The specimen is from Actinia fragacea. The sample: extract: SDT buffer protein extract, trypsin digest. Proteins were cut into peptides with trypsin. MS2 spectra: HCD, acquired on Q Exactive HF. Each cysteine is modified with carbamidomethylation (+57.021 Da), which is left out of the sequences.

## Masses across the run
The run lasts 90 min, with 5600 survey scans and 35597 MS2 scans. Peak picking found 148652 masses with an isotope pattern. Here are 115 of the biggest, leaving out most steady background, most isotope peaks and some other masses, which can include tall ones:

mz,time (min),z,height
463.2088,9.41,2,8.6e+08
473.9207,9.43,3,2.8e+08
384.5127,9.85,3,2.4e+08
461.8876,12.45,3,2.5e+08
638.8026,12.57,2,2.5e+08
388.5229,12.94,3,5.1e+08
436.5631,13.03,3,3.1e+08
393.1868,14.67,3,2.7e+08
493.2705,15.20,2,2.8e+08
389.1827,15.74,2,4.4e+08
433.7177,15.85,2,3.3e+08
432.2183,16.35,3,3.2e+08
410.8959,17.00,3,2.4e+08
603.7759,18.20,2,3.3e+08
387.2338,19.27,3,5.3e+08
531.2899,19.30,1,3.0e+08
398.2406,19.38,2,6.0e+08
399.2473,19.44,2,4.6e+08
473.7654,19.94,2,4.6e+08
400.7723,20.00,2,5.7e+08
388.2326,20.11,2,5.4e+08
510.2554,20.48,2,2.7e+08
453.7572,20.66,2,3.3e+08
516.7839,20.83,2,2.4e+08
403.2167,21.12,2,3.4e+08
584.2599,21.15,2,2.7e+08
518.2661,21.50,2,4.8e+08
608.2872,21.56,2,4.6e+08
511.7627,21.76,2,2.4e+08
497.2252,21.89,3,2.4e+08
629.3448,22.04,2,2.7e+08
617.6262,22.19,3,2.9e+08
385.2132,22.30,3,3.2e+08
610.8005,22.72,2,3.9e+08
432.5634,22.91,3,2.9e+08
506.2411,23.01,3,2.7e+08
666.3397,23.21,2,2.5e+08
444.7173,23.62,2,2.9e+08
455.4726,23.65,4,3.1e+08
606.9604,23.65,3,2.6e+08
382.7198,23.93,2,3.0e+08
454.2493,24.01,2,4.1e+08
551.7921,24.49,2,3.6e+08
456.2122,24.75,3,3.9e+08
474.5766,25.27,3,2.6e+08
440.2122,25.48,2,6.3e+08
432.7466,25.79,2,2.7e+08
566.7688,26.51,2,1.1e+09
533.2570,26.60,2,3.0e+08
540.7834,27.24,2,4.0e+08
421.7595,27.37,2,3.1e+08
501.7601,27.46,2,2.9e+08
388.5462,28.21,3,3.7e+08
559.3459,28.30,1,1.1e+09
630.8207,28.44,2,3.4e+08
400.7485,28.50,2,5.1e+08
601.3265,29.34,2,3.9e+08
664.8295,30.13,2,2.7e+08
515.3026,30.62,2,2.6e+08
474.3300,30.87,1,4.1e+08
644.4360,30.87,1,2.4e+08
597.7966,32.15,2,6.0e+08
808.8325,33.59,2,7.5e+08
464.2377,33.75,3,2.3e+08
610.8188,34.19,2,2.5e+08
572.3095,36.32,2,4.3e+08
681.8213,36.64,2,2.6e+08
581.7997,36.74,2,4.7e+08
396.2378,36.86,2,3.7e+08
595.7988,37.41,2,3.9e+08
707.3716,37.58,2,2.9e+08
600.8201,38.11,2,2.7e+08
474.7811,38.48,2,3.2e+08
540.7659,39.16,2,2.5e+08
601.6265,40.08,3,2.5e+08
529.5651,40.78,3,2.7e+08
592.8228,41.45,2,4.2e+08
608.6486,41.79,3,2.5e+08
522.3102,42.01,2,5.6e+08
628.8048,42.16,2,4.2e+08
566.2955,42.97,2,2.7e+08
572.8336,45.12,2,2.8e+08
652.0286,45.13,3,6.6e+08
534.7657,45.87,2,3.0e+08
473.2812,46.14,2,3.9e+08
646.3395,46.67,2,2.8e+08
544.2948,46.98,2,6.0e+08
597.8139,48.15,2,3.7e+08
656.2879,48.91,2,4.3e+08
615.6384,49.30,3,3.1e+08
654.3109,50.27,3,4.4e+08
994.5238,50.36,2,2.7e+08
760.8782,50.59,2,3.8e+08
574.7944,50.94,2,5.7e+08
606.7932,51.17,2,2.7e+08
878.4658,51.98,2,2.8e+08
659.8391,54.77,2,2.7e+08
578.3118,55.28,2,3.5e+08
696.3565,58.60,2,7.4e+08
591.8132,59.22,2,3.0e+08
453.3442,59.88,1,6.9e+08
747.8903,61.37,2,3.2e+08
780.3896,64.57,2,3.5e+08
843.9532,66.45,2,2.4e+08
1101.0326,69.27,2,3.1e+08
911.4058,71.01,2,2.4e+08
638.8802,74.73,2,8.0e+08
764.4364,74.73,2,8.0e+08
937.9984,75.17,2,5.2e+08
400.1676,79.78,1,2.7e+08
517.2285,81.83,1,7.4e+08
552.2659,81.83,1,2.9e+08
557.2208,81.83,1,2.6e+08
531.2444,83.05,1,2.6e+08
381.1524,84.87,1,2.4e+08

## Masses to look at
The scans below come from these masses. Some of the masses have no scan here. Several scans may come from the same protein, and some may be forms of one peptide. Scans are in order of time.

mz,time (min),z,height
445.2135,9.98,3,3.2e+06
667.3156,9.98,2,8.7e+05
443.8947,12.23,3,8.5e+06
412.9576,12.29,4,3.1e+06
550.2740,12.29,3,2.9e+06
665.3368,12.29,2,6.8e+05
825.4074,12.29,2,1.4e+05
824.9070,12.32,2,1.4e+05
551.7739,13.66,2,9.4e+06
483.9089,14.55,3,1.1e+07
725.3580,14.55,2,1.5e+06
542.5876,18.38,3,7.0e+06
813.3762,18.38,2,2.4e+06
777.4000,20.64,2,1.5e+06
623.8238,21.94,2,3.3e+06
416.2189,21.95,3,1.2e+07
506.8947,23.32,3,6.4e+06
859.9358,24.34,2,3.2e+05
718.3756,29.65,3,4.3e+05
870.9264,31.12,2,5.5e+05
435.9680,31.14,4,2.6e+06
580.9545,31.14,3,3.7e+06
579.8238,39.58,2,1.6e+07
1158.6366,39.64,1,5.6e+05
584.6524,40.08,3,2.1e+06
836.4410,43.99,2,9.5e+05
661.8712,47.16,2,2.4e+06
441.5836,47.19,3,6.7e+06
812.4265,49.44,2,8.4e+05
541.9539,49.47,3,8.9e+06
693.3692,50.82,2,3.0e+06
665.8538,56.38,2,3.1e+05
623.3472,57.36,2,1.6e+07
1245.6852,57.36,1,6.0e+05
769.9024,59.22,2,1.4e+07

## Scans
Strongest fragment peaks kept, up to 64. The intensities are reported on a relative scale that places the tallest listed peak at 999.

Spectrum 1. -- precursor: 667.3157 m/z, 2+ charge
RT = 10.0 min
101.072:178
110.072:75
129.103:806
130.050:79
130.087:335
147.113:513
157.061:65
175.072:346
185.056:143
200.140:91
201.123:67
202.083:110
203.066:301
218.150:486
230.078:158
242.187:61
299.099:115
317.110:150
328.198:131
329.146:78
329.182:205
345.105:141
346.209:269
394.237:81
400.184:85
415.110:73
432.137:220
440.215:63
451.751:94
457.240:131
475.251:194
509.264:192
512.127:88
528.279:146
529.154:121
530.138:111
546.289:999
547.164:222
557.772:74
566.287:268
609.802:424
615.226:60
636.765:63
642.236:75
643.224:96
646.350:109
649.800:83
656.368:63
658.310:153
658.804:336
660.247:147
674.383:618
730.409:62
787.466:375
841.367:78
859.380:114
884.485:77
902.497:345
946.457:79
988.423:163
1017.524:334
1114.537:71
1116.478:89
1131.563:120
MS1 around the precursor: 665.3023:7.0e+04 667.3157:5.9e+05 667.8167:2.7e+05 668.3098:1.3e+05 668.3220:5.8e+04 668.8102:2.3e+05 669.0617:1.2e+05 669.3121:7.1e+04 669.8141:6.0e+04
Assignments: {"y1 +K": 147.113, "y2 +A": 218.150, "y3 +Q": 346.209, "y4 +E": 475.251, "y5 +A": 546.289, "y6 +K": 674.383, "y7 +L": 787.466, "y7 2+": 394.237, "y8 +D": 902.497, "y8 2+": 451.751, "y9 +D": 1017.524, "y9 2+": 509.264, "y10 +N": 1131.563, "y10 2+": 566.287, "y11 2+ +S": 609.802, "b2 +DS": 203.066, "b3 +N": 317.110, "b4 +D": 432.137, "b5 +D": 547.164, "b6 +L": 660.247, "b8 +KA": 859.380, "b9 +E": 988.423, "b10 +Q": 1116.478, "y1-H2O": 129.103, "y1-NH3": 130.087, "y2-H2O": 200.140, "y2-NH3": 201.123, "y3-H2O": 328.198, "y3-NH3": 329.182, "y4-H2O": 457.240, "y5-H2O": 528.279, "y6-H2O": 656.368, "y8-H2O": 884.485, "y10-NH3": 1114.537, "y10-NH3 2+": 557.772, "b2-H2O": 185.056, "b3-H2O": 299.099, "b4-NH3": 415.110, "b5-H2O": 529.154, "b5-NH3": 530.138, "b6-H2O": 642.236, "b6-NH3": 643.224, "b8-H2O": 841.367, "a2": 175.072, "parent-H2O 2+": 658.310, "parent-NH3 2+": 658.804, "internal SN": 202.083, "internal ND": 230.078, "internal LK": 242.187, "internal AEQ": 329.146, "internal NDD": 345.105, "internal AEQA": 400.184, "imm(Q)": 101.072}
Assignment: DSNDDLKAEQAK
Conf.: 0.99
From: Major antigen-like (LOC116302483, A0A6P8IMP2, Actinia tenebrosa)

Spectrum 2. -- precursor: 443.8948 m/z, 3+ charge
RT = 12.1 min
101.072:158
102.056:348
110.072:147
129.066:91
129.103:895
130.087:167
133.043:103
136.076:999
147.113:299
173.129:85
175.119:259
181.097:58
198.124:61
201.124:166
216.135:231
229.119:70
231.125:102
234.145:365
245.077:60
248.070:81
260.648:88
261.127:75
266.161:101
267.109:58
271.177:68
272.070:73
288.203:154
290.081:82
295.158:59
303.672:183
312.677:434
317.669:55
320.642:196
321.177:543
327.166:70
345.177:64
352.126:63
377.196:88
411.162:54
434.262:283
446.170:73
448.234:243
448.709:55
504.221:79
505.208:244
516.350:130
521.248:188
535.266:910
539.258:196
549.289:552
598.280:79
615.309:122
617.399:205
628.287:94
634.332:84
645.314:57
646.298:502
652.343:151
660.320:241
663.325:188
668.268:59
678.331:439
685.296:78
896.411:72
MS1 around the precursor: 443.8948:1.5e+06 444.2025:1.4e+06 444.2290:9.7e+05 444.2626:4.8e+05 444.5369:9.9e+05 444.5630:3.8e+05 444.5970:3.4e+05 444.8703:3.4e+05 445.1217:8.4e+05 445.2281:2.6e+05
Assignments: {"y1 +K": 147.113, "y2 +S": 234.145, "y3 +S": 321.177, "y4 +L": 434.262, "y5 +D": 549.289, "y6 +E": 678.331, "b2 +KH": 266.161, "b5 +EGS": 539.258, "b6 +L": 652.343, "b8 +ED": 896.411, "b8 2+": 448.709, "y1-H2O": 129.103, "y1-NH3": 130.087, "y2-H2O": 216.135, "y6-H2O": 660.320, "b3-H2O": 377.196, "b5-H2O": 521.248, "b5-H2O 2+": 261.127, "b6-H2O": 634.332, "b6-H2O 2+": 317.669, "internal HEGS": 411.162, "imm(E)": 102.056, "imm(H)": 110.072}
Assignment: KHEGSLEDLSSK
Conf.: 0.99
From: Major antigen-like (LOC116302483, A0A6P8IMP2, Actinia tenebrosa)

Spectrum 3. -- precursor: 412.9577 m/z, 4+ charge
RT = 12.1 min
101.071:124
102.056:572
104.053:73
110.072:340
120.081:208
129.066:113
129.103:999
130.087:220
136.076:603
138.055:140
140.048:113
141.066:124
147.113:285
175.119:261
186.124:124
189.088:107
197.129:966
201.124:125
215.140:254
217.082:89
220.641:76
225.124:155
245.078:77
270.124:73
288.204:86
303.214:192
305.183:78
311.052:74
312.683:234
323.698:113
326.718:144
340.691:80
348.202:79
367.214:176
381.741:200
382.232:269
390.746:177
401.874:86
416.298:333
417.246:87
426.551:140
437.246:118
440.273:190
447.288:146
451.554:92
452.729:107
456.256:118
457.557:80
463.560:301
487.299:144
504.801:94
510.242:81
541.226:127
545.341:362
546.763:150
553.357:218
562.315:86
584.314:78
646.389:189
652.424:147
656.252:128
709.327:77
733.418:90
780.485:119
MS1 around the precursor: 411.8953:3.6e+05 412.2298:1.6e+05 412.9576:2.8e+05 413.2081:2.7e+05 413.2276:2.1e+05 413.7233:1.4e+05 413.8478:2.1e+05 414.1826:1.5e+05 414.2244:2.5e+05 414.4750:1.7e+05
Assignments: {"y1 +K": 147.113, "y2 +R": 303.214, "y3 +I": 416.298, "y4 +E": 545.341, "y5 +T": 646.389, "y5 2+": 323.698, "y6 +S": 733.418, "y6 2+": 367.214, "y9 2+ +DED": 546.763, "y11 3+ +GK": 426.551, "y1-H2O": 129.103, "y1-NH3": 130.087, "b2-H2O": 225.124, "a1": 102.056, "a2": 215.140}
Assignment: ELEGKDEDSTEIRK
Conf.: 0.99
From: Major antigen-like (LOC116302483, A0A6P8IMP2, Actinia tenebrosa)

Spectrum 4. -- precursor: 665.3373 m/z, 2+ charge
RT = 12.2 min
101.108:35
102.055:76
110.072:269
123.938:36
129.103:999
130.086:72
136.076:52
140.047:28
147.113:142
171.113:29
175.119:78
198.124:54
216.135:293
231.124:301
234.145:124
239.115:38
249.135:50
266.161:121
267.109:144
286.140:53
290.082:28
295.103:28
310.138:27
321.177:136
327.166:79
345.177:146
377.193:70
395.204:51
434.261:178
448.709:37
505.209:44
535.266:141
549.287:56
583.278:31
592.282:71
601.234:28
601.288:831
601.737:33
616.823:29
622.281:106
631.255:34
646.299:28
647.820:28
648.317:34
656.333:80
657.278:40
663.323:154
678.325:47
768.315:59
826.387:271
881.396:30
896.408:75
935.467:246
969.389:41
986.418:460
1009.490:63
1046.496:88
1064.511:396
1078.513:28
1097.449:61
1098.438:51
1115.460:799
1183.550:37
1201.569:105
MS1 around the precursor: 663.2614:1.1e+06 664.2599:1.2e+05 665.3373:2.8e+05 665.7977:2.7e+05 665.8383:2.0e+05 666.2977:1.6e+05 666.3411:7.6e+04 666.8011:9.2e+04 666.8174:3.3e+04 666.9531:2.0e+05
Same neutral mass as scan 2, in a different charge state and at about the same time. Recurring here: scan 2's b8, b8 2+, y1, y2, y3, y4, y5 and y6.
Assignments: {"y1 +K": 147.113, "y2 +S": 234.145, "y3 +S": 321.177, "y4 +L": 434.261, "y5 +D": 549.287, "y6 +E": 678.325, "y9 +GSL": 935.467, "y10 +E": 1064.511, "y11 +H": 1201.569, "y11 2+": 601.288, "b2 +KH": 266.161, "b3 +E": 395.204, "b8": 896.408, "b8 2+": 448.709, "b9 +L": 1009.490, "b11 +SS": 1183.550, "b11 2+": 592.282, "y1-H2O": 129.103, "y1-NH3": 130.086, "y2-H2O": 216.135, "y10-H2O": 1046.496, "b2-NH3": 249.135, "b3-H2O": 377.193, "b10-H2O": 1078.513, "b11-H2O 2+": 583.278, "a1": 101.108, "parent-H2O 2+": 656.333, "internal HE-CO": 239.115, "internal HE": 267.109, "imm(E)": 102.055, "imm(H)": 110.072}
Assignment: KHEGSLEDLSSK
Conf.: 0.99
From: Major antigen-like (LOC116302483, A0A6P8IMP2, Actinia tenebrosa)

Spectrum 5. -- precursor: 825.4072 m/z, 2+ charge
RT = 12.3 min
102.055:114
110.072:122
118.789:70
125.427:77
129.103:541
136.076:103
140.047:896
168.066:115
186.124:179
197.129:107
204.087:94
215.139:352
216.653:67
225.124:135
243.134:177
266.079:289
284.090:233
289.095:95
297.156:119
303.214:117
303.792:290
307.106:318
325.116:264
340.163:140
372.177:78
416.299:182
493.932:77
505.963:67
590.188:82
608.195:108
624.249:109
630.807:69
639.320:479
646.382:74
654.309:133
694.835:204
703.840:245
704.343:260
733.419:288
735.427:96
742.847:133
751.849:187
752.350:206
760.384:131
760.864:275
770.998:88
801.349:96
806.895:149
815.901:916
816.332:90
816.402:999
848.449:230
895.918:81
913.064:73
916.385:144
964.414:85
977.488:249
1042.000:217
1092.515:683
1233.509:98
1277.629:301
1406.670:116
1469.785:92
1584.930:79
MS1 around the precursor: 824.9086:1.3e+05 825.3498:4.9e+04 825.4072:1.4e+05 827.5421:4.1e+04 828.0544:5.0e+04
Assignments: {"y2 +RK": 303.214, "y3 +I": 416.299, "y5 +TE": 646.382, "y6 +S": 733.419, "y7 +D": 848.449, "y8 +E": 977.488, "y9 +D": 1092.515, "y11 +GK": 1277.629, "y11 2+": 639.320, "y12 +E": 1406.670, "y12 2+": 703.840, "y13 2+ +L": 760.384, "b2 +EL": 243.134, "b3 +E": 372.177, "b7": 801.349, "b8 +D": 916.385, "b11 +STE": 1233.509, "b13 2+ +IR": 751.849, "y1-H2O": 129.103, "y11-NH3 2+": 630.807, "y12-H2O 2+": 694.835, "b2-H2O": 225.124, "b6-H2O": 654.309, "b13-H2O 2+": 742.847, "a1": 102.055, "a2": 215.139, "parent-H2O 2+": 815.901, "parent-NH3 2+": 816.402, "internal GK": 186.124, "y12 2+ iso1": 704.343, "b13 2+ iso1": 752.350}
Assignment: ELEGKDEDSTEIRK as its M+1 isotope
Conf.: 0.99
From: Major antigen-like (LOC116302483, A0A6P8IMP2, Actinia tenebrosa)

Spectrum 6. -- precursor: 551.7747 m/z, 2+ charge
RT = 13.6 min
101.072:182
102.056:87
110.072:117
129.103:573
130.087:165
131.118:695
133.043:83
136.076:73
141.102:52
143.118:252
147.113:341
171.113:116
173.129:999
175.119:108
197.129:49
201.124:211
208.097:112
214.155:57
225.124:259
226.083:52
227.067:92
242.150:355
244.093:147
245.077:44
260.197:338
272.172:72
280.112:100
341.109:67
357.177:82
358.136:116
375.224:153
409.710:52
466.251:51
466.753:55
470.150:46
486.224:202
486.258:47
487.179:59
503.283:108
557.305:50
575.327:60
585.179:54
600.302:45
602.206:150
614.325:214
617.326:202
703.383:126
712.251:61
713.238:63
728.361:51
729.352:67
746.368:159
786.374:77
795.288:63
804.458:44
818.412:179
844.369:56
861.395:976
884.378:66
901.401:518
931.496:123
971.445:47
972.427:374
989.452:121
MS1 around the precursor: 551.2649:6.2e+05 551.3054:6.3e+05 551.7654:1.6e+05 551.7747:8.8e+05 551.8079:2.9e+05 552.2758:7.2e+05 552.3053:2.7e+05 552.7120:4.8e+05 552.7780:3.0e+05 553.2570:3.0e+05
Assignments: {"y1 +K": 147.113, "y2 +L": 260.197, "y3 +D": 375.224, "y4 +Q": 503.283, "y5 +N": 617.326, "y6 +E": 746.368, "y7 +D": 861.395, "y8 +Q": 989.452, "b2 +LQ": 242.150, "b3 +D": 357.177, "b4 +E": 486.224, "y1-H2O": 129.103, "y1-NH3": 130.087, "y4-NH3": 486.258, "y5-NH3": 600.302, "y6-H2O": 728.361, "y7-NH3": 844.369, "y8-H2O": 971.445, "y8-NH3": 972.427, "b2-NH3": 225.124, "a2": 214.155, "internal NQD": 358.136, "internal QDEN": 487.179, "imm(Q)": 101.072, "imm(E)": 102.056}
Assignment: LQDENQDLK
Conf.: 0.99
From: Major antigen-like (LOC116302483, A0A6P8IMP2, Actinia tenebrosa)

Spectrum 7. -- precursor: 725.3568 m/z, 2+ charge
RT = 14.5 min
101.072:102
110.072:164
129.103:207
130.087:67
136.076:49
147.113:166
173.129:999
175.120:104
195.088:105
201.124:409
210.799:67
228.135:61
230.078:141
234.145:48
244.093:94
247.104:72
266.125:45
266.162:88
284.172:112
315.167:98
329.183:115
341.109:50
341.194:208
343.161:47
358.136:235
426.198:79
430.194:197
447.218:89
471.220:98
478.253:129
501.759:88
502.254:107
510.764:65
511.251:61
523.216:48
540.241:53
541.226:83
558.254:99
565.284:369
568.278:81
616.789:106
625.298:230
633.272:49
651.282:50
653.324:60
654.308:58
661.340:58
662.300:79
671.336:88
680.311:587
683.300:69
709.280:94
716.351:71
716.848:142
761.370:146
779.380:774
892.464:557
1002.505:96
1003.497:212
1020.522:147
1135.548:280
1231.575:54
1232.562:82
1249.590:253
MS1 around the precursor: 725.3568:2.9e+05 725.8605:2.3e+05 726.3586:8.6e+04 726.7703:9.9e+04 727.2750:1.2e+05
Assignments: {"y1 +K": 147.113, "y2 +H": 284.172, "y3 +G": 341.194, "y4 +H": 478.253, "y5 +S": 565.284, "y6 +D": 680.311, "y7 +V": 779.380, "y8 +L": 892.464, "y9 +Q": 1020.522, "y9 2+": 510.764, "y10 +D": 1135.548, "y10 2+": 568.278, "y11 +N": 1249.590, "y11 2+": 625.298, "b2 +SL": 201.124, "b3 +N": 315.167, "b4 +D": 430.194, "b5 +Q": 558.254, "b6 +L": 671.336, "y1-H2O": 129.103, "y1-NH3": 130.087, "y2-H2O": 266.162, "y6-H2O": 662.300, "y7-H2O": 761.370, "y9-H2O": 1002.505, "y9-NH3": 1003.497, "y9-H2O 2+": 501.759, "y9-NH3 2+": 502.254, "y11-H2O": 1231.575, "y11-NH3": 1232.562, "y11-NH3 2+": 616.789, "b5-H2O": 540.241, "b5-NH3": 541.226, "b6-H2O": 653.324, "b6-NH3": 654.308, "a2": 173.129, "parent-H2O 2+": 716.351, "parent-NH3 2+": 716.848, "internal HG": 195.088, "internal LN": 228.135, "internal ND": 230.078, "internal DQ": 244.093, "internal LND": 343.161, "internal NDQ": 358.136, "internal LNDQ": 471.220, "imm(Q)": 101.072, "imm(H)": 110.072}
Assignment: SLNDQLVDSHGHK
Conf.: 0.99
From: Major antigen-like (LOC116302483, A0A6P8IMP2, Actinia tenebrosa)

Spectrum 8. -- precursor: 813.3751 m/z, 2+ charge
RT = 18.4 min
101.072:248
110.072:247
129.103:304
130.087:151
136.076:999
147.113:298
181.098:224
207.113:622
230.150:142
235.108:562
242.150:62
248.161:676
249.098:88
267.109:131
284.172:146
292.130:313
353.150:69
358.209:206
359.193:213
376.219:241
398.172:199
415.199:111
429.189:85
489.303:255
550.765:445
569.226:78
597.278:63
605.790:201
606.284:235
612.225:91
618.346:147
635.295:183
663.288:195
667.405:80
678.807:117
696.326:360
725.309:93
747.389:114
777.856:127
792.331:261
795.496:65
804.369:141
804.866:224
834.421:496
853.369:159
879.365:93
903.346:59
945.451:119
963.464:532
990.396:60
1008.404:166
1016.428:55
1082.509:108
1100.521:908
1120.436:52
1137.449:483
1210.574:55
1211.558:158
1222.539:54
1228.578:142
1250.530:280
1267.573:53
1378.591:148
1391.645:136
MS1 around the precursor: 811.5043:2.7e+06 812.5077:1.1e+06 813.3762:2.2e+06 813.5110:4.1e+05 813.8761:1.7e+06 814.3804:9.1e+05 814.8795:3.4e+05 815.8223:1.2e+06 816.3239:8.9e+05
Assignments: {"y1 +K": 147.113, "y2 +T": 248.161, "y3 +Q": 376.219, "y4 +L": 489.303, "y5 +E": 618.346, "y6 +E": 747.389, "y7 +S": 834.421, "y8 +E": 963.464, "y9 +H": 1100.521, "y9 2+": 550.765, "y10 +Q": 1228.578, "y11 +Y": 1391.645, "y11 2+": 696.326, "y12 2+ +Y": 777.856, "b2 +AY": 235.108, "b3 +Y": 398.172, "b5 +QH": 663.288, "b6 +E": 792.331, "b7 +S": 879.365, "b8 +E": 1008.404, "b9 +E": 1137.449, "b9 2+": 569.226, "b10 +L": 1250.530, "b11 +Q": 1378.591, "y1-H2O": 129.103, "y1-NH3": 130.087, "y2-H2O": 230.150, "y3-H2O": 358.209, "y3-NH3": 359.193, "y8-H2O": 945.451, "y9-H2O": 1082.509, "y10-H2O": 1210.574, "y10-NH3": 1211.558, "y10-H2O 2+": 605.790, "y10-NH3 2+": 606.284, "b8-H2O": 990.396, "a2": 207.113, "a5": 635.295, "a10": 1222.539, "parent-H2O 2+": 804.369, "parent-NH3 2+": 804.866, "internal LQ": 242.150, "internal HE-H2O": 249.098, "internal HE": 267.109, "internal YQ": 292.130, "internal YQH": 429.189, "imm(Q)": 101.072, "imm(H)": 110.072, "imm(Y)": 136.076}
Assignment: AYYQHESEELQTK
Conf.: 0.99
From: Major antigen-like (LOC116302483, A0A6P8IMP2, Actinia tenebrosa)

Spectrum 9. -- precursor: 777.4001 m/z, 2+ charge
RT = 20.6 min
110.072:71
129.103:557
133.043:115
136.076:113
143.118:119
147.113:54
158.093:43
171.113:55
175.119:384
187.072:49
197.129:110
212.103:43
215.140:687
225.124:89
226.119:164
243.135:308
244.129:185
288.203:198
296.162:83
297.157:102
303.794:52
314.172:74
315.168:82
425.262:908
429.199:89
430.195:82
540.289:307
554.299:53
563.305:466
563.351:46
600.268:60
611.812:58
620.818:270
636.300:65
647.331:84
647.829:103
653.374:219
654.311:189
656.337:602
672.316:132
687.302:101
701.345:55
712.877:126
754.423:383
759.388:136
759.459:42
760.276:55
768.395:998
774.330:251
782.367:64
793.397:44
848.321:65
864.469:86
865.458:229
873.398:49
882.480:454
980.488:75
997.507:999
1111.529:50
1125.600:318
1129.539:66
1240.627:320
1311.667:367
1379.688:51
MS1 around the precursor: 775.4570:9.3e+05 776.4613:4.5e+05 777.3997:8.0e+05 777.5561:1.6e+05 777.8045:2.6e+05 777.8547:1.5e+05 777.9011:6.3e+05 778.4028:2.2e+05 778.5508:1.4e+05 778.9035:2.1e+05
Assignments: none
Assignment: unassigned

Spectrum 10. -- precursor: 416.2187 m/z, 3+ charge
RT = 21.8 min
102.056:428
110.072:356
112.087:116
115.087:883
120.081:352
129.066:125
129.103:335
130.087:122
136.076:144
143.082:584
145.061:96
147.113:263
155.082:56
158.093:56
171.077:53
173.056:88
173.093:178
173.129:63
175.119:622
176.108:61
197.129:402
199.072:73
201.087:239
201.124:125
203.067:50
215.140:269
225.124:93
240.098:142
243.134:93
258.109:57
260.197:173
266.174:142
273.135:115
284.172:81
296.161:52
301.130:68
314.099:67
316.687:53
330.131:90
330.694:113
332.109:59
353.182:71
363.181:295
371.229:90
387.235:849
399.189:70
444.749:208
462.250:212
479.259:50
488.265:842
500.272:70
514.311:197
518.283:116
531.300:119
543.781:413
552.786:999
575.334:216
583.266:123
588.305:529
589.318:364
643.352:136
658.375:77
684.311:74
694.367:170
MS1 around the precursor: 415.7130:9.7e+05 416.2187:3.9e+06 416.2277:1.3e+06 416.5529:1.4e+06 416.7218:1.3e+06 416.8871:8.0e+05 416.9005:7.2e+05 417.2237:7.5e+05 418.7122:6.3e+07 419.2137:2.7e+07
Assignments: {"y1 +R": 175.119, "y4 2+ +SLR": 266.174, "y5 2+ +E": 330.694, "y6 2+ +L": 387.235, "y7 2+ +D": 444.749, "y8 2+ +S": 488.265, "y9 2+ +E": 552.786, "y10 2+ +A": 588.305, "b2 +AA": 143.082, "y1-NH3": 158.093, "y4-NH3": 514.311, "y5-NH3": 643.352, "y8-H2O 2+": 479.259, "y9-H2O 2+": 543.781, "a2": 115.087, "internal AE-CO": 173.093, "internal SL-CO": 173.129, "internal AE": 201.087, "internal SL": 201.124, "internal SD": 203.067, "internal LE-CO": 215.140, "internal LE-H2O": 225.124, "internal LE": 243.134, "internal ESD-H2O": 314.099, "internal ESD": 332.109, "imm(E)": 102.056, "imm(R-NH3)": 112.087}
Assignment: AAESDLESLRR
Conf.: 0.99
From: Major antigen-like (LOC116302483, A0A6P8IMP2, Actinia tenebrosa)

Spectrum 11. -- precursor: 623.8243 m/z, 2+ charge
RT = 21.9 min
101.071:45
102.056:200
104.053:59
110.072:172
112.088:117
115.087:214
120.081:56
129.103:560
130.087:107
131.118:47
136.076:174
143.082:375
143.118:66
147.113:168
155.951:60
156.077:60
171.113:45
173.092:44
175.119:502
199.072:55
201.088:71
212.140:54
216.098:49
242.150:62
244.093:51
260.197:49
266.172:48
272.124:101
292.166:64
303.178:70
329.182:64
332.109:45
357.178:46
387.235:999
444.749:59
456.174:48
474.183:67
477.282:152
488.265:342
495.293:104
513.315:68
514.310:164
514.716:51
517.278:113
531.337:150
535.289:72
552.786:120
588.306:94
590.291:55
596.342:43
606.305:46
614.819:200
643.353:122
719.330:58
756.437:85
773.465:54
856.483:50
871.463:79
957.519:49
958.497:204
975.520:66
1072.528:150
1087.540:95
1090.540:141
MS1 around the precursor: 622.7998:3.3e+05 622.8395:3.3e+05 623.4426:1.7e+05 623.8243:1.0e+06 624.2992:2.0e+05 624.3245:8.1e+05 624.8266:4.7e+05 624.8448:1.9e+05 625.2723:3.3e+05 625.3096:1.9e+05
Same neutral mass as scan 10, at another charge and at about the same time. Recurring here: scan 10's b2, y1, y6 2+, y7 2+, y8 2+, y9 2+ and y10 2+.
Assignments: {"y1 +R": 175.119, "y4 +SLR": 531.337, "y6 +LE": 773.465, "y6 2+": 387.235, "y7 2+ +D": 444.749, "y8 +S": 975.520, "y8 2+": 488.265, "y9 2+ +E": 552.786, "y10 2+ +A": 588.306, "b2 +AA": 143.082, "b3 +E": 272.124, "b5 +SD": 474.183, "b10": 1072.528, "y4-NH3": 514.310, "y5-NH3": 643.353, "y6-NH3": 756.437, "y7-NH3": 871.463, "y8-H2O": 957.519, "y8-NH3": 958.497, "y9-NH3": 1087.540, "b5-H2O": 456.174, "a2": 115.087, "parent-H2O 2+": 614.819, "internal AE-CO": 173.092, "internal AE": 201.088, "internal ESD": 332.109, "imm(E)": 102.056, "imm(R-NH3)": 112.088}
Assignment: AAESDLESLRR
Conf.: 0.99
From: Major antigen-like (LOC116302483, A0A6P8IMP2, Actinia tenebrosa)

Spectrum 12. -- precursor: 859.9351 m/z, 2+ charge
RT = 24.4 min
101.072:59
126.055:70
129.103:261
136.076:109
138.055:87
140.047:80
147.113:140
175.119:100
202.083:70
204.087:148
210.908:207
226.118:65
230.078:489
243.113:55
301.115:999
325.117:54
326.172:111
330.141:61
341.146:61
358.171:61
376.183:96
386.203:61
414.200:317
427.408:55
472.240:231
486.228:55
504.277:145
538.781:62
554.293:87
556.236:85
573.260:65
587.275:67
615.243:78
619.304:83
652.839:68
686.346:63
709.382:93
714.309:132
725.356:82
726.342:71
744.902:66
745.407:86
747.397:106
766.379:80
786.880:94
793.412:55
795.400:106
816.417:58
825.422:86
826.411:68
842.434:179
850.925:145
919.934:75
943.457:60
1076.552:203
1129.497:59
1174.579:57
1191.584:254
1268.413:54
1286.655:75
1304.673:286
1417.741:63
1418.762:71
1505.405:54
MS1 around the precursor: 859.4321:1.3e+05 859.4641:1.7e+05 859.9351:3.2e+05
Assignments: {"y1 +K": 147.113, "y3 +ND": 376.183, "y4 +K": 504.277, "y5 +D": 619.304, "y6 +K": 747.397, "y9 +SEI": 1076.552, "y9 2+": 538.781, "y10 +D": 1191.584, "y11 +L": 1304.673, "y11 2+": 652.839, "y12 +L": 1417.741, "y12 2+": 709.382, "y13 2+ +A": 744.902, "b2 +DN": 230.078, "b3 +A": 301.115, "b4 +L": 414.200, "y1-H2O": 129.103, "y3-H2O": 358.171, "y11-H2O": 1286.655, "y14-NH3 2+": 793.412, "a2": 202.083, "a4": 386.203, "parent-NH3 2+": 850.925, "y13 2+ iso1": 745.407}
Assignment: DNALLDSEIKDKNDK as its M+1 isotope
Conf.: 0.99
From: Major antigen-like (LOC116302483, A0A6P8IMP2, Actinia tenebrosa)

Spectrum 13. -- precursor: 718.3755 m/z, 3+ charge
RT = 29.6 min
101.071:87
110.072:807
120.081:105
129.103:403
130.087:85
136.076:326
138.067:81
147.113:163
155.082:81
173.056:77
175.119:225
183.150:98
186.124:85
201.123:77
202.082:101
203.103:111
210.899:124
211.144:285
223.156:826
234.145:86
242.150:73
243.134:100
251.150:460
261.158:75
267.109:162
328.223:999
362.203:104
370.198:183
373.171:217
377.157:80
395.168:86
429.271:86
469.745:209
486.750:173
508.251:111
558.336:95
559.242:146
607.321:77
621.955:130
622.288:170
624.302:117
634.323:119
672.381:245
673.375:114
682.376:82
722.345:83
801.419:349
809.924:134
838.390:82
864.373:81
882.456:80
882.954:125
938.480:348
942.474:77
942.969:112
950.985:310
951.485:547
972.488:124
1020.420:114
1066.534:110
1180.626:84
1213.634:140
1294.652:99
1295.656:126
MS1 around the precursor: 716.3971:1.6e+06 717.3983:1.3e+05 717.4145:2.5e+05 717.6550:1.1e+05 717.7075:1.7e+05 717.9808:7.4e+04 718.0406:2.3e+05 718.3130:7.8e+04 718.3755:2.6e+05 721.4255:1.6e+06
Assignments: {"y1 +R": 175.119, "y5": 558.336, "y6 +N": 672.381, "y7 +E": 801.419, "y8 +H": 938.480, "y8 2+": 469.745, "y9 +Q": 1066.534, "y11 +DL": 1294.652, "y15 2+": 882.456, "y16 2+ +H": 950.985, "y16 3+": 634.323, "b2 +HI": 251.150, "b8": 972.488, "b8 2+": 486.750, "b10 +LQ": 1213.634, "b10 2+": 607.321, "y16-NH3 2+": 942.474, "b3-H2O": 370.198, "a2": 223.156, "internal QL": 242.150, "internal HE": 267.109, "internal HEQ-H2O": 377.157, "internal HEQ": 395.168, "internal IHEQ": 508.251, "imm(Q)": 101.071, "imm(H)": 110.072, "y15 2+ iso1": 882.954, "y16-NH3 2+ iso1": 942.969, "y16 2+ iso1": 951.485, "y11 iso1": 1295.656}
Assignment: HIHEQLVDLQHENAALQR as its M+2 isotope
Conf.: 0.99
From: Major antigen-like (LOC116302483, A0A6P8IMP2, Actinia tenebrosa)

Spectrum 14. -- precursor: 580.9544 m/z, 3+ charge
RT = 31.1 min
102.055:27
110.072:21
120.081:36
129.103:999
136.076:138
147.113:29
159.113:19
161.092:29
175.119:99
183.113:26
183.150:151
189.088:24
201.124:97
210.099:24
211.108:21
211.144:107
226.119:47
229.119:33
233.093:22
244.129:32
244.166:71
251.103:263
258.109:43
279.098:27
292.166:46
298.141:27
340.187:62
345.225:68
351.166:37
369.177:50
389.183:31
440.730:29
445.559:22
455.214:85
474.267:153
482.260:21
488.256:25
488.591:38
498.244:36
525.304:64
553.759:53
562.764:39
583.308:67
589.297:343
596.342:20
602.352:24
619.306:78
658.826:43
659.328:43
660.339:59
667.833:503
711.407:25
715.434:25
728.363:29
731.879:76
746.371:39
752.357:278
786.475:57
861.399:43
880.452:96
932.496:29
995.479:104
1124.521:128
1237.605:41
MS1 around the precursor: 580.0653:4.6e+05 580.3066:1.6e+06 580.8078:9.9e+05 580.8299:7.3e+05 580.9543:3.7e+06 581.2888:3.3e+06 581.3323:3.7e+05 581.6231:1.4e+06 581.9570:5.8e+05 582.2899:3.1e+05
Assignments: {"y1 +R": 175.119, "y3 +AV": 345.225, "y4 +E": 474.267, "y5 +D": 589.297, "y6 +Y": 752.357, "y7 +K": 880.452, "y7 2+": 440.730, "y8 +D": 995.479, "y8 2+": 498.244, "y9 +E": 1124.521, "y9 2+": 562.764, "y10 +L": 1237.605, "y10 2+": 619.306, "y11 2+ +P": 667.833, "y11 3+": 445.559, "y12 2+ +K": 731.879, "y12 3+": 488.256, "b2 +DY": 279.098, "b6": 746.371, "b7 +D": 861.399, "y9-H2O 2+": 553.759, "y11-H2O 2+": 658.826, "b3-H2O": 389.183, "b6-H2O": 728.363, "a2": 251.103, "internal PL-CO": 183.150, "internal PL": 211.144, "internal DK": 244.129, "internal YK": 292.166, "internal PLE": 340.187, "internal PLED": 455.214, "internal PLEDK": 583.308, "imm(E)": 102.055, "imm(Y)": 136.076, "y12 3+ iso1": 488.591, "y11-H2O 2+ iso1": 659.328}
Assignment: DYKPLEDKYDEAVR
Conf.: 0.99
From: Major antigen-like (LOC116302483, A0A6P8IMP2, Actinia tenebrosa)

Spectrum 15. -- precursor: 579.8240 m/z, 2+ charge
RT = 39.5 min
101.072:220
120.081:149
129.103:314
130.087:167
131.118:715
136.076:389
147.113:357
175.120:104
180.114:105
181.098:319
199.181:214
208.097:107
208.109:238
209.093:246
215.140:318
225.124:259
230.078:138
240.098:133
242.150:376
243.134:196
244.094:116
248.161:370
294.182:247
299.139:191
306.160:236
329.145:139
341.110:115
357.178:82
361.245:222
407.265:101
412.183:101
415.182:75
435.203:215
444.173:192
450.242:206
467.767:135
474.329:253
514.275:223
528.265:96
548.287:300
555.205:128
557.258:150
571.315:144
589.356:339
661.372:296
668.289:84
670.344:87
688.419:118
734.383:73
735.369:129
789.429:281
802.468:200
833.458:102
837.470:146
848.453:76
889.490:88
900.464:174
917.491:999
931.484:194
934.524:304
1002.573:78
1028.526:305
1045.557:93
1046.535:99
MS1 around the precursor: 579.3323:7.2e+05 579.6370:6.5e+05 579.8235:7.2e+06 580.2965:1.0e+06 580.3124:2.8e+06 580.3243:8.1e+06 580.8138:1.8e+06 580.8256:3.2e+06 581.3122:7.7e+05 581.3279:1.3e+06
Assignments: {"y1 +K": 147.113, "y2 +T": 248.161, "y3 +L": 361.245, "y4 +L": 474.329, "y5 +D": 589.356, "y6 +V": 688.419, "y7 +N": 802.468, "y8 +D": 917.491, "y9 +Q": 1045.557, "b2 +LQ": 242.150, "b3 +D": 357.178, "y1-H2O": 129.103, "y1-NH3": 130.087, "y8-NH3": 900.464, "y8-H2O 2+": 450.242, "y9-NH3": 1028.526, "y9-H2O 2+": 514.275, "b2-NH3": 225.124, "b6-NH3": 668.289, "parent-NH3 2+": 571.315, "internal DNV": 329.145, "internal DNVD": 444.173, "imm(Q)": 101.072}
Assignment: LQDNVDLLTK
Conf.: 0.99
From: Major antigen-like (LOC116302483, A0A6P8IMP2, Actinia tenebrosa)

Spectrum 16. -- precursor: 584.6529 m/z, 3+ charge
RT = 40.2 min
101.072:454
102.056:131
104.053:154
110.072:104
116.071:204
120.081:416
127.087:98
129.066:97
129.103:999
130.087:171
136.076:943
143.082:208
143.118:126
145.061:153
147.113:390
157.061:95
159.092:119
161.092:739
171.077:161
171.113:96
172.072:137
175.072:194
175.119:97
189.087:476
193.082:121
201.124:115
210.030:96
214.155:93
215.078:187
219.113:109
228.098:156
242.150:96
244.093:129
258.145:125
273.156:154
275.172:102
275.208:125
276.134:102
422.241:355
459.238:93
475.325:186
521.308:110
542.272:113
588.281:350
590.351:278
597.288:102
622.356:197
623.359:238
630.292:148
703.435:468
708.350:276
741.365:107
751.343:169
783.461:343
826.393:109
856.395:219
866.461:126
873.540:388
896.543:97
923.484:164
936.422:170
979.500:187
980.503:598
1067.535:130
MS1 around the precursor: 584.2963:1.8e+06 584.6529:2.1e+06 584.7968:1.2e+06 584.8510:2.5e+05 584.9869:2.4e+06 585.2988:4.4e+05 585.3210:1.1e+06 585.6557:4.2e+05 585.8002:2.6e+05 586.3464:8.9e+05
Assignments: {"y1 +K": 147.113, "y2 +K": 275.208, "y4 +SL": 475.325, "y5 +D": 590.351, "y6 +I": 703.435, "y8 +GI": 873.540, "b4": 459.238, "b5 +E": 588.281, "b6 +Y": 751.343, "b8 +QG": 936.422, "y1-H2O": 129.103, "y1-NH3": 130.087, "imm(Q)": 101.072, "imm(E)": 102.056, "imm(M)": 104.053, "imm(Y)": 136.076}
Assignment: KQAMEYQGIIDSLKK
Conf.: 0.99
From: Major antigen-like (LOC116302483, A0A6P8IMP2, Actinia tenebrosa)
Likely interfering peptide: TSGGGWTVFQK [z=2] - b2 189.087, y2 275.172, y3 422.241, y4 521.308, y5 622.356, y9 979.500

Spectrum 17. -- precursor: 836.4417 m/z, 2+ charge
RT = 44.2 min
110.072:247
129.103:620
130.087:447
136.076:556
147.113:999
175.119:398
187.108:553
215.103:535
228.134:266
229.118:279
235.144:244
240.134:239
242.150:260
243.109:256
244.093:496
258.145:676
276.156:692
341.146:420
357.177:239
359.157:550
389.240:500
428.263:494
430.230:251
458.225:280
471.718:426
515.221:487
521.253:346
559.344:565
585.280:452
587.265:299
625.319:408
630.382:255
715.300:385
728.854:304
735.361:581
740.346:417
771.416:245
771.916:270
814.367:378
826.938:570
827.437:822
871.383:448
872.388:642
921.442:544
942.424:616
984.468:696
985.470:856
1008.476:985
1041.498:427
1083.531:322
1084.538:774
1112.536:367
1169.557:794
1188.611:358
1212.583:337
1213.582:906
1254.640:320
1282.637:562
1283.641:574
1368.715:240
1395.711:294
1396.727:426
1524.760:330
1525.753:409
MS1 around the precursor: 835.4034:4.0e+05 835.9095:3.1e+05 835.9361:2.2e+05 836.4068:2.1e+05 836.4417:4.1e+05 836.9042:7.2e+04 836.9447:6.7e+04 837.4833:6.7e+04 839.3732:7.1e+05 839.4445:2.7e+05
Assignments: {"y1 +K": 147.113, "y2 +E": 276.156, "y3 +L": 389.240, "y5 +GL": 559.344, "y6 +A": 630.382, "y14 2+": 771.416, "b4": 515.221, "b6 +AE": 715.300, "b7 +V": 814.367, "b8 +Q": 942.424, "b8 2+": 471.718, "b9 +V": 1041.498, "b9 2+": 521.253, "b10 +A": 1112.536, "b11 +G": 1169.557, "b11 2+": 585.280, "b12 +L": 1282.637, "b13 +L": 1395.711, "b14 +E": 1524.760, "y1-H2O": 129.103, "y1-NH3": 130.087, "y2-H2O": 258.145, "y13-NH3": 1368.715, "a10": 1084.538, "a12": 1254.640, "parent-H2O 2+": 826.938, "internal VQ": 228.134, "internal EV": 229.118, "internal AGL": 242.150, "internal EVQ": 357.177, "y14 2+ iso1": 771.916, "parent-H2O 2+ iso1": 827.437, "b12 iso1": 1283.641, "b14 iso1": 1525.753}
Assignment: ERNDAEVQVAGLLEK as its M+1 isotope
Conf.: 0.99
From: Major antigen-like (LOC116302483, A0A6P8IMP2, Actinia tenebrosa)

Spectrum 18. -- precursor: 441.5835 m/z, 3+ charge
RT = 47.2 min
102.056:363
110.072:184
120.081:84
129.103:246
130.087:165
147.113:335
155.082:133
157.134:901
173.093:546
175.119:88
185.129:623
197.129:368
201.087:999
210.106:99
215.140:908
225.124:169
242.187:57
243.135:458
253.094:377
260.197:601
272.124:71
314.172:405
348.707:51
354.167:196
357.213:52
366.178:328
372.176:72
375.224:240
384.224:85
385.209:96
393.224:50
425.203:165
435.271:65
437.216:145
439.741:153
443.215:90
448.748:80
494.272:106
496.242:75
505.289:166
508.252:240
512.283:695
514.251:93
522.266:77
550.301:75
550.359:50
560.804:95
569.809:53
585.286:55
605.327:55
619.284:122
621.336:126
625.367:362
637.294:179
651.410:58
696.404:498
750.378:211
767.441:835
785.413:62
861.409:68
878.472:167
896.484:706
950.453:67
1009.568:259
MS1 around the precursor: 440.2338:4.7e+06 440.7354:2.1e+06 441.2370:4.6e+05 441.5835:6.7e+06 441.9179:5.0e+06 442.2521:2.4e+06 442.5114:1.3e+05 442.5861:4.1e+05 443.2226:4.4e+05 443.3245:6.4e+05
Assignments: {"y1 +K": 147.113, "y2 +L": 260.197, "y3 +D": 375.224, "y4 +H": 512.283, "y5 +I": 625.367, "y6 +A": 696.404, "y6 2+": 348.707, "y7 +A": 767.441, "y7 2+": 384.224, "y8 +E": 896.484, "y8 2+": 448.748, "y9 +L": 1009.568, "y9 2+": 505.289, "y10 2+ +E": 569.809, "y11 2+ +A": 605.327, "b2 +IA": 185.129, "b3 +E": 314.172, "y1-H2O": 129.103, "y1-NH3": 130.087, "y2-H2O": 242.187, "y3-H2O": 357.213, "y4-H2O": 494.272, "y8-H2O": 878.472, "y8-H2O 2+": 439.741, "y10-H2O 2+": 560.804, "a2": 157.134, "internal AE-CO": 173.093, "internal AE": 201.087, "internal EL-CO": 215.140, "internal EL-H2O": 225.124, "internal EL": 243.135, "internal HD": 253.094, "internal EAA": 272.124, "internal ELE-H2O": 354.167, "internal IHD": 366.178, "internal ELE": 372.176, "internal LEAA": 385.209, "internal AAIH": 393.224, "internal AIHD": 437.216, "internal AELE": 443.215, "imm(E)": 102.056, "imm(H)": 110.072}
Assignment: IAELEAAIHDLK
Conf.: 0.99
From: Major antigen-like (LOC116302483, A0A6P8IMP2, Actinia tenebrosa)

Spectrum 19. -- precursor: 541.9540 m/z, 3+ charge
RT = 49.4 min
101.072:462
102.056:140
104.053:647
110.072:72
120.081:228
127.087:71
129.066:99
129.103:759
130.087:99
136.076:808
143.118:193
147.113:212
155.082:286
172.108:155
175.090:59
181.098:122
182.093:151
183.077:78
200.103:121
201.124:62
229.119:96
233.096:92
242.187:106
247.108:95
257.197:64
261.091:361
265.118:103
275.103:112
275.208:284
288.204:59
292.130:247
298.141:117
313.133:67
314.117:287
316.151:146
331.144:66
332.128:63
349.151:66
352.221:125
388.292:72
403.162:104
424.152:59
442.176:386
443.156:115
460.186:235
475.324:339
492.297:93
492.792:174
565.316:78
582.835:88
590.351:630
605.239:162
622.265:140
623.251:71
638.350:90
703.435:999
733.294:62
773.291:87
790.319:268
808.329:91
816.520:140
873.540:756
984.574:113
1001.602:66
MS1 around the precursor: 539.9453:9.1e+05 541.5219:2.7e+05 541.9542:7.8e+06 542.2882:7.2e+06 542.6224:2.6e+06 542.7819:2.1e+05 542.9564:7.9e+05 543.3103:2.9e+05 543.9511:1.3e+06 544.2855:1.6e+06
Against scan 16, this peptide measures about 128.10 Da lighter. The peaks in common include scan 16's y1, y2, y4, y5, y6 and y8. Shifted by that mass: scan 16's b4 to 331.144 (b3 here), b5 to 460.186 (b4 here), b6 to 623.251 (b5 here), b8 to 808.329 (b7 here).
Assignments: {"y1 +K": 147.113, "y2 +K": 275.208, "y3 +L": 388.292, "y4 +S": 475.324, "y5 +D": 590.351, "y6 +I": 703.435, "y6 2+": 352.221, "y7 +I": 816.520, "y8 +G": 873.540, "y9 +Q": 1001.602, "y10 2+ +Y": 582.835, "b2 +QA": 200.103, "b3 +M": 331.144, "b4 +E": 460.186, "b5 +Y": 623.251, "b7 +QG": 808.329, "y1-H2O": 129.103, "y1-NH3": 130.087, "y2-H2O": 257.197, "y9-NH3": 984.574, "y9-H2O 2+": 492.297, "y9-NH3 2+": 492.792, "y11-H2O 2+": 638.350, "b2-H2O": 182.093, "b2-NH3": 183.077, "b3-H2O": 313.133, "b3-NH3": 314.117, "b4-H2O": 442.176, "b4-NH3": 443.156, "b5-H2O": 605.239, "b6-H2O": 733.294, "b7-H2O": 790.319, "a1": 101.072, "a2": 172.108, "internal SL": 201.124, "internal ID": 229.119, "internal ME-CO": 233.096, "internal LK": 242.187, "internal ME": 261.091, "internal YQ": 292.130, "internal IDS-H2O": 298.141, "internal IDS": 316.151, "internal AME": 332.128, "internal YQG": 349.151, "internal MEY": 424.152, "imm(E)": 102.056, "imm(M)": 104.053, "imm(Y)": 136.076}
Assignment: QAMEYQGIIDSLKK
Conf.: 0.99
From: Major antigen-like (LOC116302483, A0A6P8IMP2, Actinia tenebrosa)

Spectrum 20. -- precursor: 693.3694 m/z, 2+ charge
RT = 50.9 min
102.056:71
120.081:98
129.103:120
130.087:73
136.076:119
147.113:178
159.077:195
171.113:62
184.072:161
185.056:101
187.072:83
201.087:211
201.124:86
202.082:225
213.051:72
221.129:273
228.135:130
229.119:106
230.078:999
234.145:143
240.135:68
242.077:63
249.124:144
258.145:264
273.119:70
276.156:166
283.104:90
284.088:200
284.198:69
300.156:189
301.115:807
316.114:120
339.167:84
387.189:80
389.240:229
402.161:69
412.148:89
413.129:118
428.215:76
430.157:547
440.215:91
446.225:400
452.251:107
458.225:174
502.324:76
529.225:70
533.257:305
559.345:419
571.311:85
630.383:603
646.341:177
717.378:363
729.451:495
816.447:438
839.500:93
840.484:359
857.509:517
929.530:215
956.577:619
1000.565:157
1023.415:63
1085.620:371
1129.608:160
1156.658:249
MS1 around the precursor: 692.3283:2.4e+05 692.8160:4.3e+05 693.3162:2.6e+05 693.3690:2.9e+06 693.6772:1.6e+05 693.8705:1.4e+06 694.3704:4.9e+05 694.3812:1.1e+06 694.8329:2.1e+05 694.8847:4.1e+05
Assignments: {"y1 +K": 147.113, "y2 +E": 276.156, "y3 +L": 389.240, "y4 +L": 502.324, "y5 +G": 559.345, "y6 +A": 630.383, "y7 +V": 729.451, "y8 +Q": 857.509, "y9 +V": 956.577, "y10 +E": 1085.620, "y11 +A": 1156.658, "b2 +ND": 230.078, "b3 +A": 301.115, "b4 +E": 430.157, "b5 +V": 529.225, "y1-H2O": 129.103, "y1-NH3": 130.087, "y2-H2O": 258.145, "y8-H2O": 839.500, "y8-NH3": 840.484, "b2-NH3": 213.051, "b3-H2O": 283.104, "b3-NH3": 284.088, "b4-H2O": 412.148, "b4-NH3": 413.129, "a2": 202.082, "a3": 273.119, "a4": 402.161, "internal DA-CO": 159.077, "internal VA": 171.113, "internal DA": 187.072, "internal AE": 201.087, "internal EV-CO": 201.124, "internal VQ": 228.135, "internal EV": 229.119, "internal GLL": 284.198, "internal AEV": 300.156, "internal DAE": 316.114, "internal AEVQ": 428.215, "imm(E)": 102.056}
Assignment: NDAEVQVAGLLEK
Conf.: 0.99
From: Major antigen-like (LOC116302483, A0A6P8IMP2, Actinia tenebrosa)

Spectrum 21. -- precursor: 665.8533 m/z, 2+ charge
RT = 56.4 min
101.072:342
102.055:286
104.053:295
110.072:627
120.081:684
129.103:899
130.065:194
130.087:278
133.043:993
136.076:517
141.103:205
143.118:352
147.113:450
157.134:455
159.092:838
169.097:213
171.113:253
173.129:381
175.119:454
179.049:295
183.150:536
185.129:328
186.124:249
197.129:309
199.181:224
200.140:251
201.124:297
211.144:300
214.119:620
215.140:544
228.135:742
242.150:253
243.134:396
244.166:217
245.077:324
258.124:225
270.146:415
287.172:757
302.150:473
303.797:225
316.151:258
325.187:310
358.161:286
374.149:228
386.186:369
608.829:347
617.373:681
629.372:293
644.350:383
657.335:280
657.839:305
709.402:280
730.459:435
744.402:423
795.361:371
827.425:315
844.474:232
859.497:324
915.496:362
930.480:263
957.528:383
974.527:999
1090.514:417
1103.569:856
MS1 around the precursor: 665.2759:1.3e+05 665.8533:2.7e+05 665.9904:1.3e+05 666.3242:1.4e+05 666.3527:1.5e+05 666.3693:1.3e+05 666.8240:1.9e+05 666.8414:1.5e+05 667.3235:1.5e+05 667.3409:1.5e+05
Assignments: {"y1 +K": 147.113, "y5": 617.373, "y6 +I": 730.459, "y7 +E": 859.497, "y8 +D": 974.527, "y9 +E": 1103.569, "y10 2+ +L": 608.829, "b2 +(+43.01)-AL": 228.135, "y1-H2O": 129.103, "y1-NH3": 130.087, "a2": 200.140, "parent-NH3 2+": 657.335, "internal LED": 358.161, "imm(E)": 102.055, "parent-NH3 2+ iso1": 657.839}
Assignment: (+43.01)-ALEDEINSLRK
Conf.: 0.80
Lower-ranked matches: other - 0.20
From: Major antigen-like (LOC116302483, A0A6P8IMP2, Actinia tenebrosa), if the peptide is right

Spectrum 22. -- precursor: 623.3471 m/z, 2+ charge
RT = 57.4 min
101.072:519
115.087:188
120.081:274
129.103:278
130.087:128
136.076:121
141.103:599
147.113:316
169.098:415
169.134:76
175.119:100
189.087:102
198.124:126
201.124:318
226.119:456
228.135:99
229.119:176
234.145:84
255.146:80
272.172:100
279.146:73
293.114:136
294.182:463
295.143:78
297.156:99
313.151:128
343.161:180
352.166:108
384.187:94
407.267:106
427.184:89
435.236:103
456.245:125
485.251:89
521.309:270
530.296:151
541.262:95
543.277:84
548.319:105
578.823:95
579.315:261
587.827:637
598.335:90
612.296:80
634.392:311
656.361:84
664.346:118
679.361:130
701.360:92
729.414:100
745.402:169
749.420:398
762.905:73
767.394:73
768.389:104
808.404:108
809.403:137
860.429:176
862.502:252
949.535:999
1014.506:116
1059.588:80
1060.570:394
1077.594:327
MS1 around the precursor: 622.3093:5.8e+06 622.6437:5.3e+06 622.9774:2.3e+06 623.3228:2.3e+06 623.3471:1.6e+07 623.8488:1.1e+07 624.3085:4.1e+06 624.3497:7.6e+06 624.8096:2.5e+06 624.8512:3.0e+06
Assignments: {"y1 +K": 147.113, "y2 +F": 294.182, "y3 +I": 407.267, "y4 +N": 521.309, "y5 +I": 634.392, "y6 +D": 749.420, "y7 +I": 862.502, "y8 +S": 949.535, "y9 +Q": 1077.594, "y10 2+ +P": 587.827, "b2 +AP": 169.098, "b3 +Q": 297.156, "b4 +S": 384.187, "b6 +ID": 612.296, "y1-H2O": 129.103, "y1-NH3": 130.087, "y9-H2O": 1059.588, "y9-NH3": 1060.570, "y9-H2O 2+": 530.296, "y10-H2O 2+": 578.823, "y10-NH3 2+": 579.315, "b3-H2O": 279.146, "a2": 141.103, "internal PQ-CO": 198.124, "internal SI": 201.124, "internal PQ": 226.119, "internal IN": 228.135, "internal ID": 229.119, "internal PQS-H2O": 295.143, "internal PQS": 313.151, "internal DIN": 343.161, "internal IDIN": 456.245, "internal PQSID": 541.262, "imm(Q)": 101.072, "imm(F)": 120.081}
Assignment: APQSIDINIFK
Conf.: 0.99
From: Major antigen-like (LOC116302483, A0A6P8IMP2, Actinia tenebrosa)

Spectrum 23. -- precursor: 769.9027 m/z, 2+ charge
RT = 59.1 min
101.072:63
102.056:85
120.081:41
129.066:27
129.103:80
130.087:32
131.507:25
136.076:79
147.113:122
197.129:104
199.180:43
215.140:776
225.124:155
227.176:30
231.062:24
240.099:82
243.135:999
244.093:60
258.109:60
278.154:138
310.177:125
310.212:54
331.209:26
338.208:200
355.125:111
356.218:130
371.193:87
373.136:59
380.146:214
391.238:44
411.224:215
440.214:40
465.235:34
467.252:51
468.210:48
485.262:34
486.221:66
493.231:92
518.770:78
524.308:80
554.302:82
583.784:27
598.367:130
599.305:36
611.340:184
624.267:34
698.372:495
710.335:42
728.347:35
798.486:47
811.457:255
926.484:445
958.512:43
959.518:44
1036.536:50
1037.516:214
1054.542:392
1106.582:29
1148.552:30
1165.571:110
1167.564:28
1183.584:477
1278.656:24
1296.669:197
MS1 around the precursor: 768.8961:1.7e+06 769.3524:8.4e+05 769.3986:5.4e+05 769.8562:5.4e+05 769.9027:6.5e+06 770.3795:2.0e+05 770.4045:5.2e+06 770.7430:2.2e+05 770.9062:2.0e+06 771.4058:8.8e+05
Assignments: {"y1 +K": 147.113, "y2 +Y": 310.177, "y3 +T": 411.224, "y4 +L": 524.308, "y5 +S": 611.340, "y6 +S": 698.372, "y7 +I": 811.457, "y8 +D": 926.484, "y9 +Q": 1054.542, "y10 +E": 1183.584, "y11 +L": 1296.669, "b2 +EL": 243.135, "b3 +L": 356.218, "b4 +E": 485.262, "b6 +QD": 728.347, "y1-H2O": 129.103, "y1-NH3": 130.087, "y9-H2O": 1036.536, "y9-NH3": 1037.516, "y9-H2O 2+": 518.770, "y10-H2O": 1165.571, "y10-NH3 2+": 583.784, "y11-H2O": 1278.656, "b2-H2O": 225.124, "b3-H2O": 338.208, "b4-H2O": 467.252, "b6-H2O": 710.335, "a1": 102.056, "a2": 215.140, "internal LL-CO": 199.180, "internal LL": 227.176, "internal EQ-H2O": 240.099, "internal QD": 244.093, "internal EQ": 258.109, "internal EQD-H2O": 355.125, "internal LEQ": 371.193, "internal EQD": 373.136, "internal SLTY": 465.235, "internal LEQD": 486.221, "imm(Q)": 101.072, "imm(Y)": 136.076}
Assignment: ELLEQDISSLTYK
Conf.: 0.99
From: Major antigen-like (LOC116302483, A0A6P8IMP2, Actinia tenebrosa)

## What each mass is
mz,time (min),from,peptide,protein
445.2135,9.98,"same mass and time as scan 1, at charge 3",DSNDDLKAEQAK,Major antigen-like (A0A6P8IMP2)
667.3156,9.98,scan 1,DSNDDLKAEQAK,Major antigen-like (A0A6P8IMP2)
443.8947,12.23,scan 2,KHEGSLEDLSSK,Major antigen-like (A0A6P8IMP2)
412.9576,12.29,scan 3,ELEGKDEDSTEIRK,Major antigen-like (A0A6P8IMP2)
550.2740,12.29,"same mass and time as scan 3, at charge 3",ELEGKDEDSTEIRK,Major antigen-like (A0A6P8IMP2)
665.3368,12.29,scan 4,KHEGSLEDLSSK,Major antigen-like (A0A6P8IMP2)
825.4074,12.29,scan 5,ELEGKDEDSTEIRK as its M+1 isotope,Major antigen-like (A0A6P8IMP2)
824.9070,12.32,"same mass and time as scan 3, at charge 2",ELEGKDEDSTEIRK,Major antigen-like (A0A6P8IMP2)
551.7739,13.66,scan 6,LQDENQDLK,Major antigen-like (A0A6P8IMP2)
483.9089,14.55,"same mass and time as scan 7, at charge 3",SLNDQLVDSHGHK,Major antigen-like (A0A6P8IMP2)
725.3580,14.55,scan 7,SLNDQLVDSHGHK,Major antigen-like (A0A6P8IMP2)
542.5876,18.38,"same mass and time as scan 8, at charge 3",AYYQHESEELQTK,Major antigen-like (A0A6P8IMP2)
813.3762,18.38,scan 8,AYYQHESEELQTK,Major antigen-like (A0A6P8IMP2)
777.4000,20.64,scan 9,unknown,-
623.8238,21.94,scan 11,AAESDLESLRR,Major antigen-like (A0A6P8IMP2)
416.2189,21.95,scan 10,AAESDLESLRR,Major antigen-like (A0A6P8IMP2)
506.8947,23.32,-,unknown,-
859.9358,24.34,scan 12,DNALLDSEIKDKNDK as its M+1 isotope,Major antigen-like (A0A6P8IMP2)
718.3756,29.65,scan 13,HIHEQLVDLQHENAALQR as its M+2 isotope,Major antigen-like (A0A6P8IMP2)
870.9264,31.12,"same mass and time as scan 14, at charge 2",DYKPLEDKYDEAVR,Major antigen-like (A0A6P8IMP2)
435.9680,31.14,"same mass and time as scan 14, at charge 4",DYKPLEDKYDEAVR,Major antigen-like (A0A6P8IMP2)
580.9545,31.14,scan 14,DYKPLEDKYDEAVR,Major antigen-like (A0A6P8IMP2)
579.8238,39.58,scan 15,LQDNVDLLTK,Major antigen-like (A0A6P8IMP2)
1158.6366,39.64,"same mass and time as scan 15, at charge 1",LQDNVDLLTK,Major antigen-like (A0A6P8IMP2)
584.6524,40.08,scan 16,KQAMEYQGIIDSLKK,Major antigen-like (A0A6P8IMP2)
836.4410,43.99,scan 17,ERNDAEVQVAGLLEK as its M+1 isotope,Major antigen-like (A0A6P8IMP2)
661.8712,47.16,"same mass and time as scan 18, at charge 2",IAELEAAIHDLK,Major antigen-like (A0A6P8IMP2)
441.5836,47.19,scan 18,IAELEAAIHDLK,Major antigen-like (A0A6P8IMP2)
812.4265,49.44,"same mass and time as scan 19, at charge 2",QAMEYQGIIDSLKK,Major antigen-like (A0A6P8IMP2)
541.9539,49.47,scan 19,QAMEYQGIIDSLKK,Major antigen-like (A0A6P8IMP2)
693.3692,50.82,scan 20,NDAEVQVAGLLEK,Major antigen-like (A0A6P8IMP2)
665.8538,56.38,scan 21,(+43.01)-ALEDEINSLRK (uncertain),"Major antigen-like (A0A6P8IMP2), if the peptide is right"
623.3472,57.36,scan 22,APQSIDINIFK,Major antigen-like (A0A6P8IMP2)
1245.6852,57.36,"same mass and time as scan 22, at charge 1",APQSIDINIFK,Major antigen-like (A0A6P8IMP2)
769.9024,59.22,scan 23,ELLEQDISSLTYK,Major antigen-like (A0A6P8IMP2)

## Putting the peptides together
- Scans 1, 2, 3, 4, 5, 6, 7, 8, 10, 11, 12, 13, 14, 15, 16, 17, 18, 19, 20, 22 and 23: 18 peptides of Major antigen-like (LOC116302483, A0A6P8IMP2, Actinia tenebrosa). These scans cover residues 726-740, 811-825, 841-851, 879-893, 900-913, 953-962, 1008-1019, 1022-1032, 1062-1073, 1077-1089, 1105-1117, 1269-1286, 1405-1416, 1578-1586, 1605-1617 and 1644-1657 of its 3012 residues. Scan 21 may belong here too.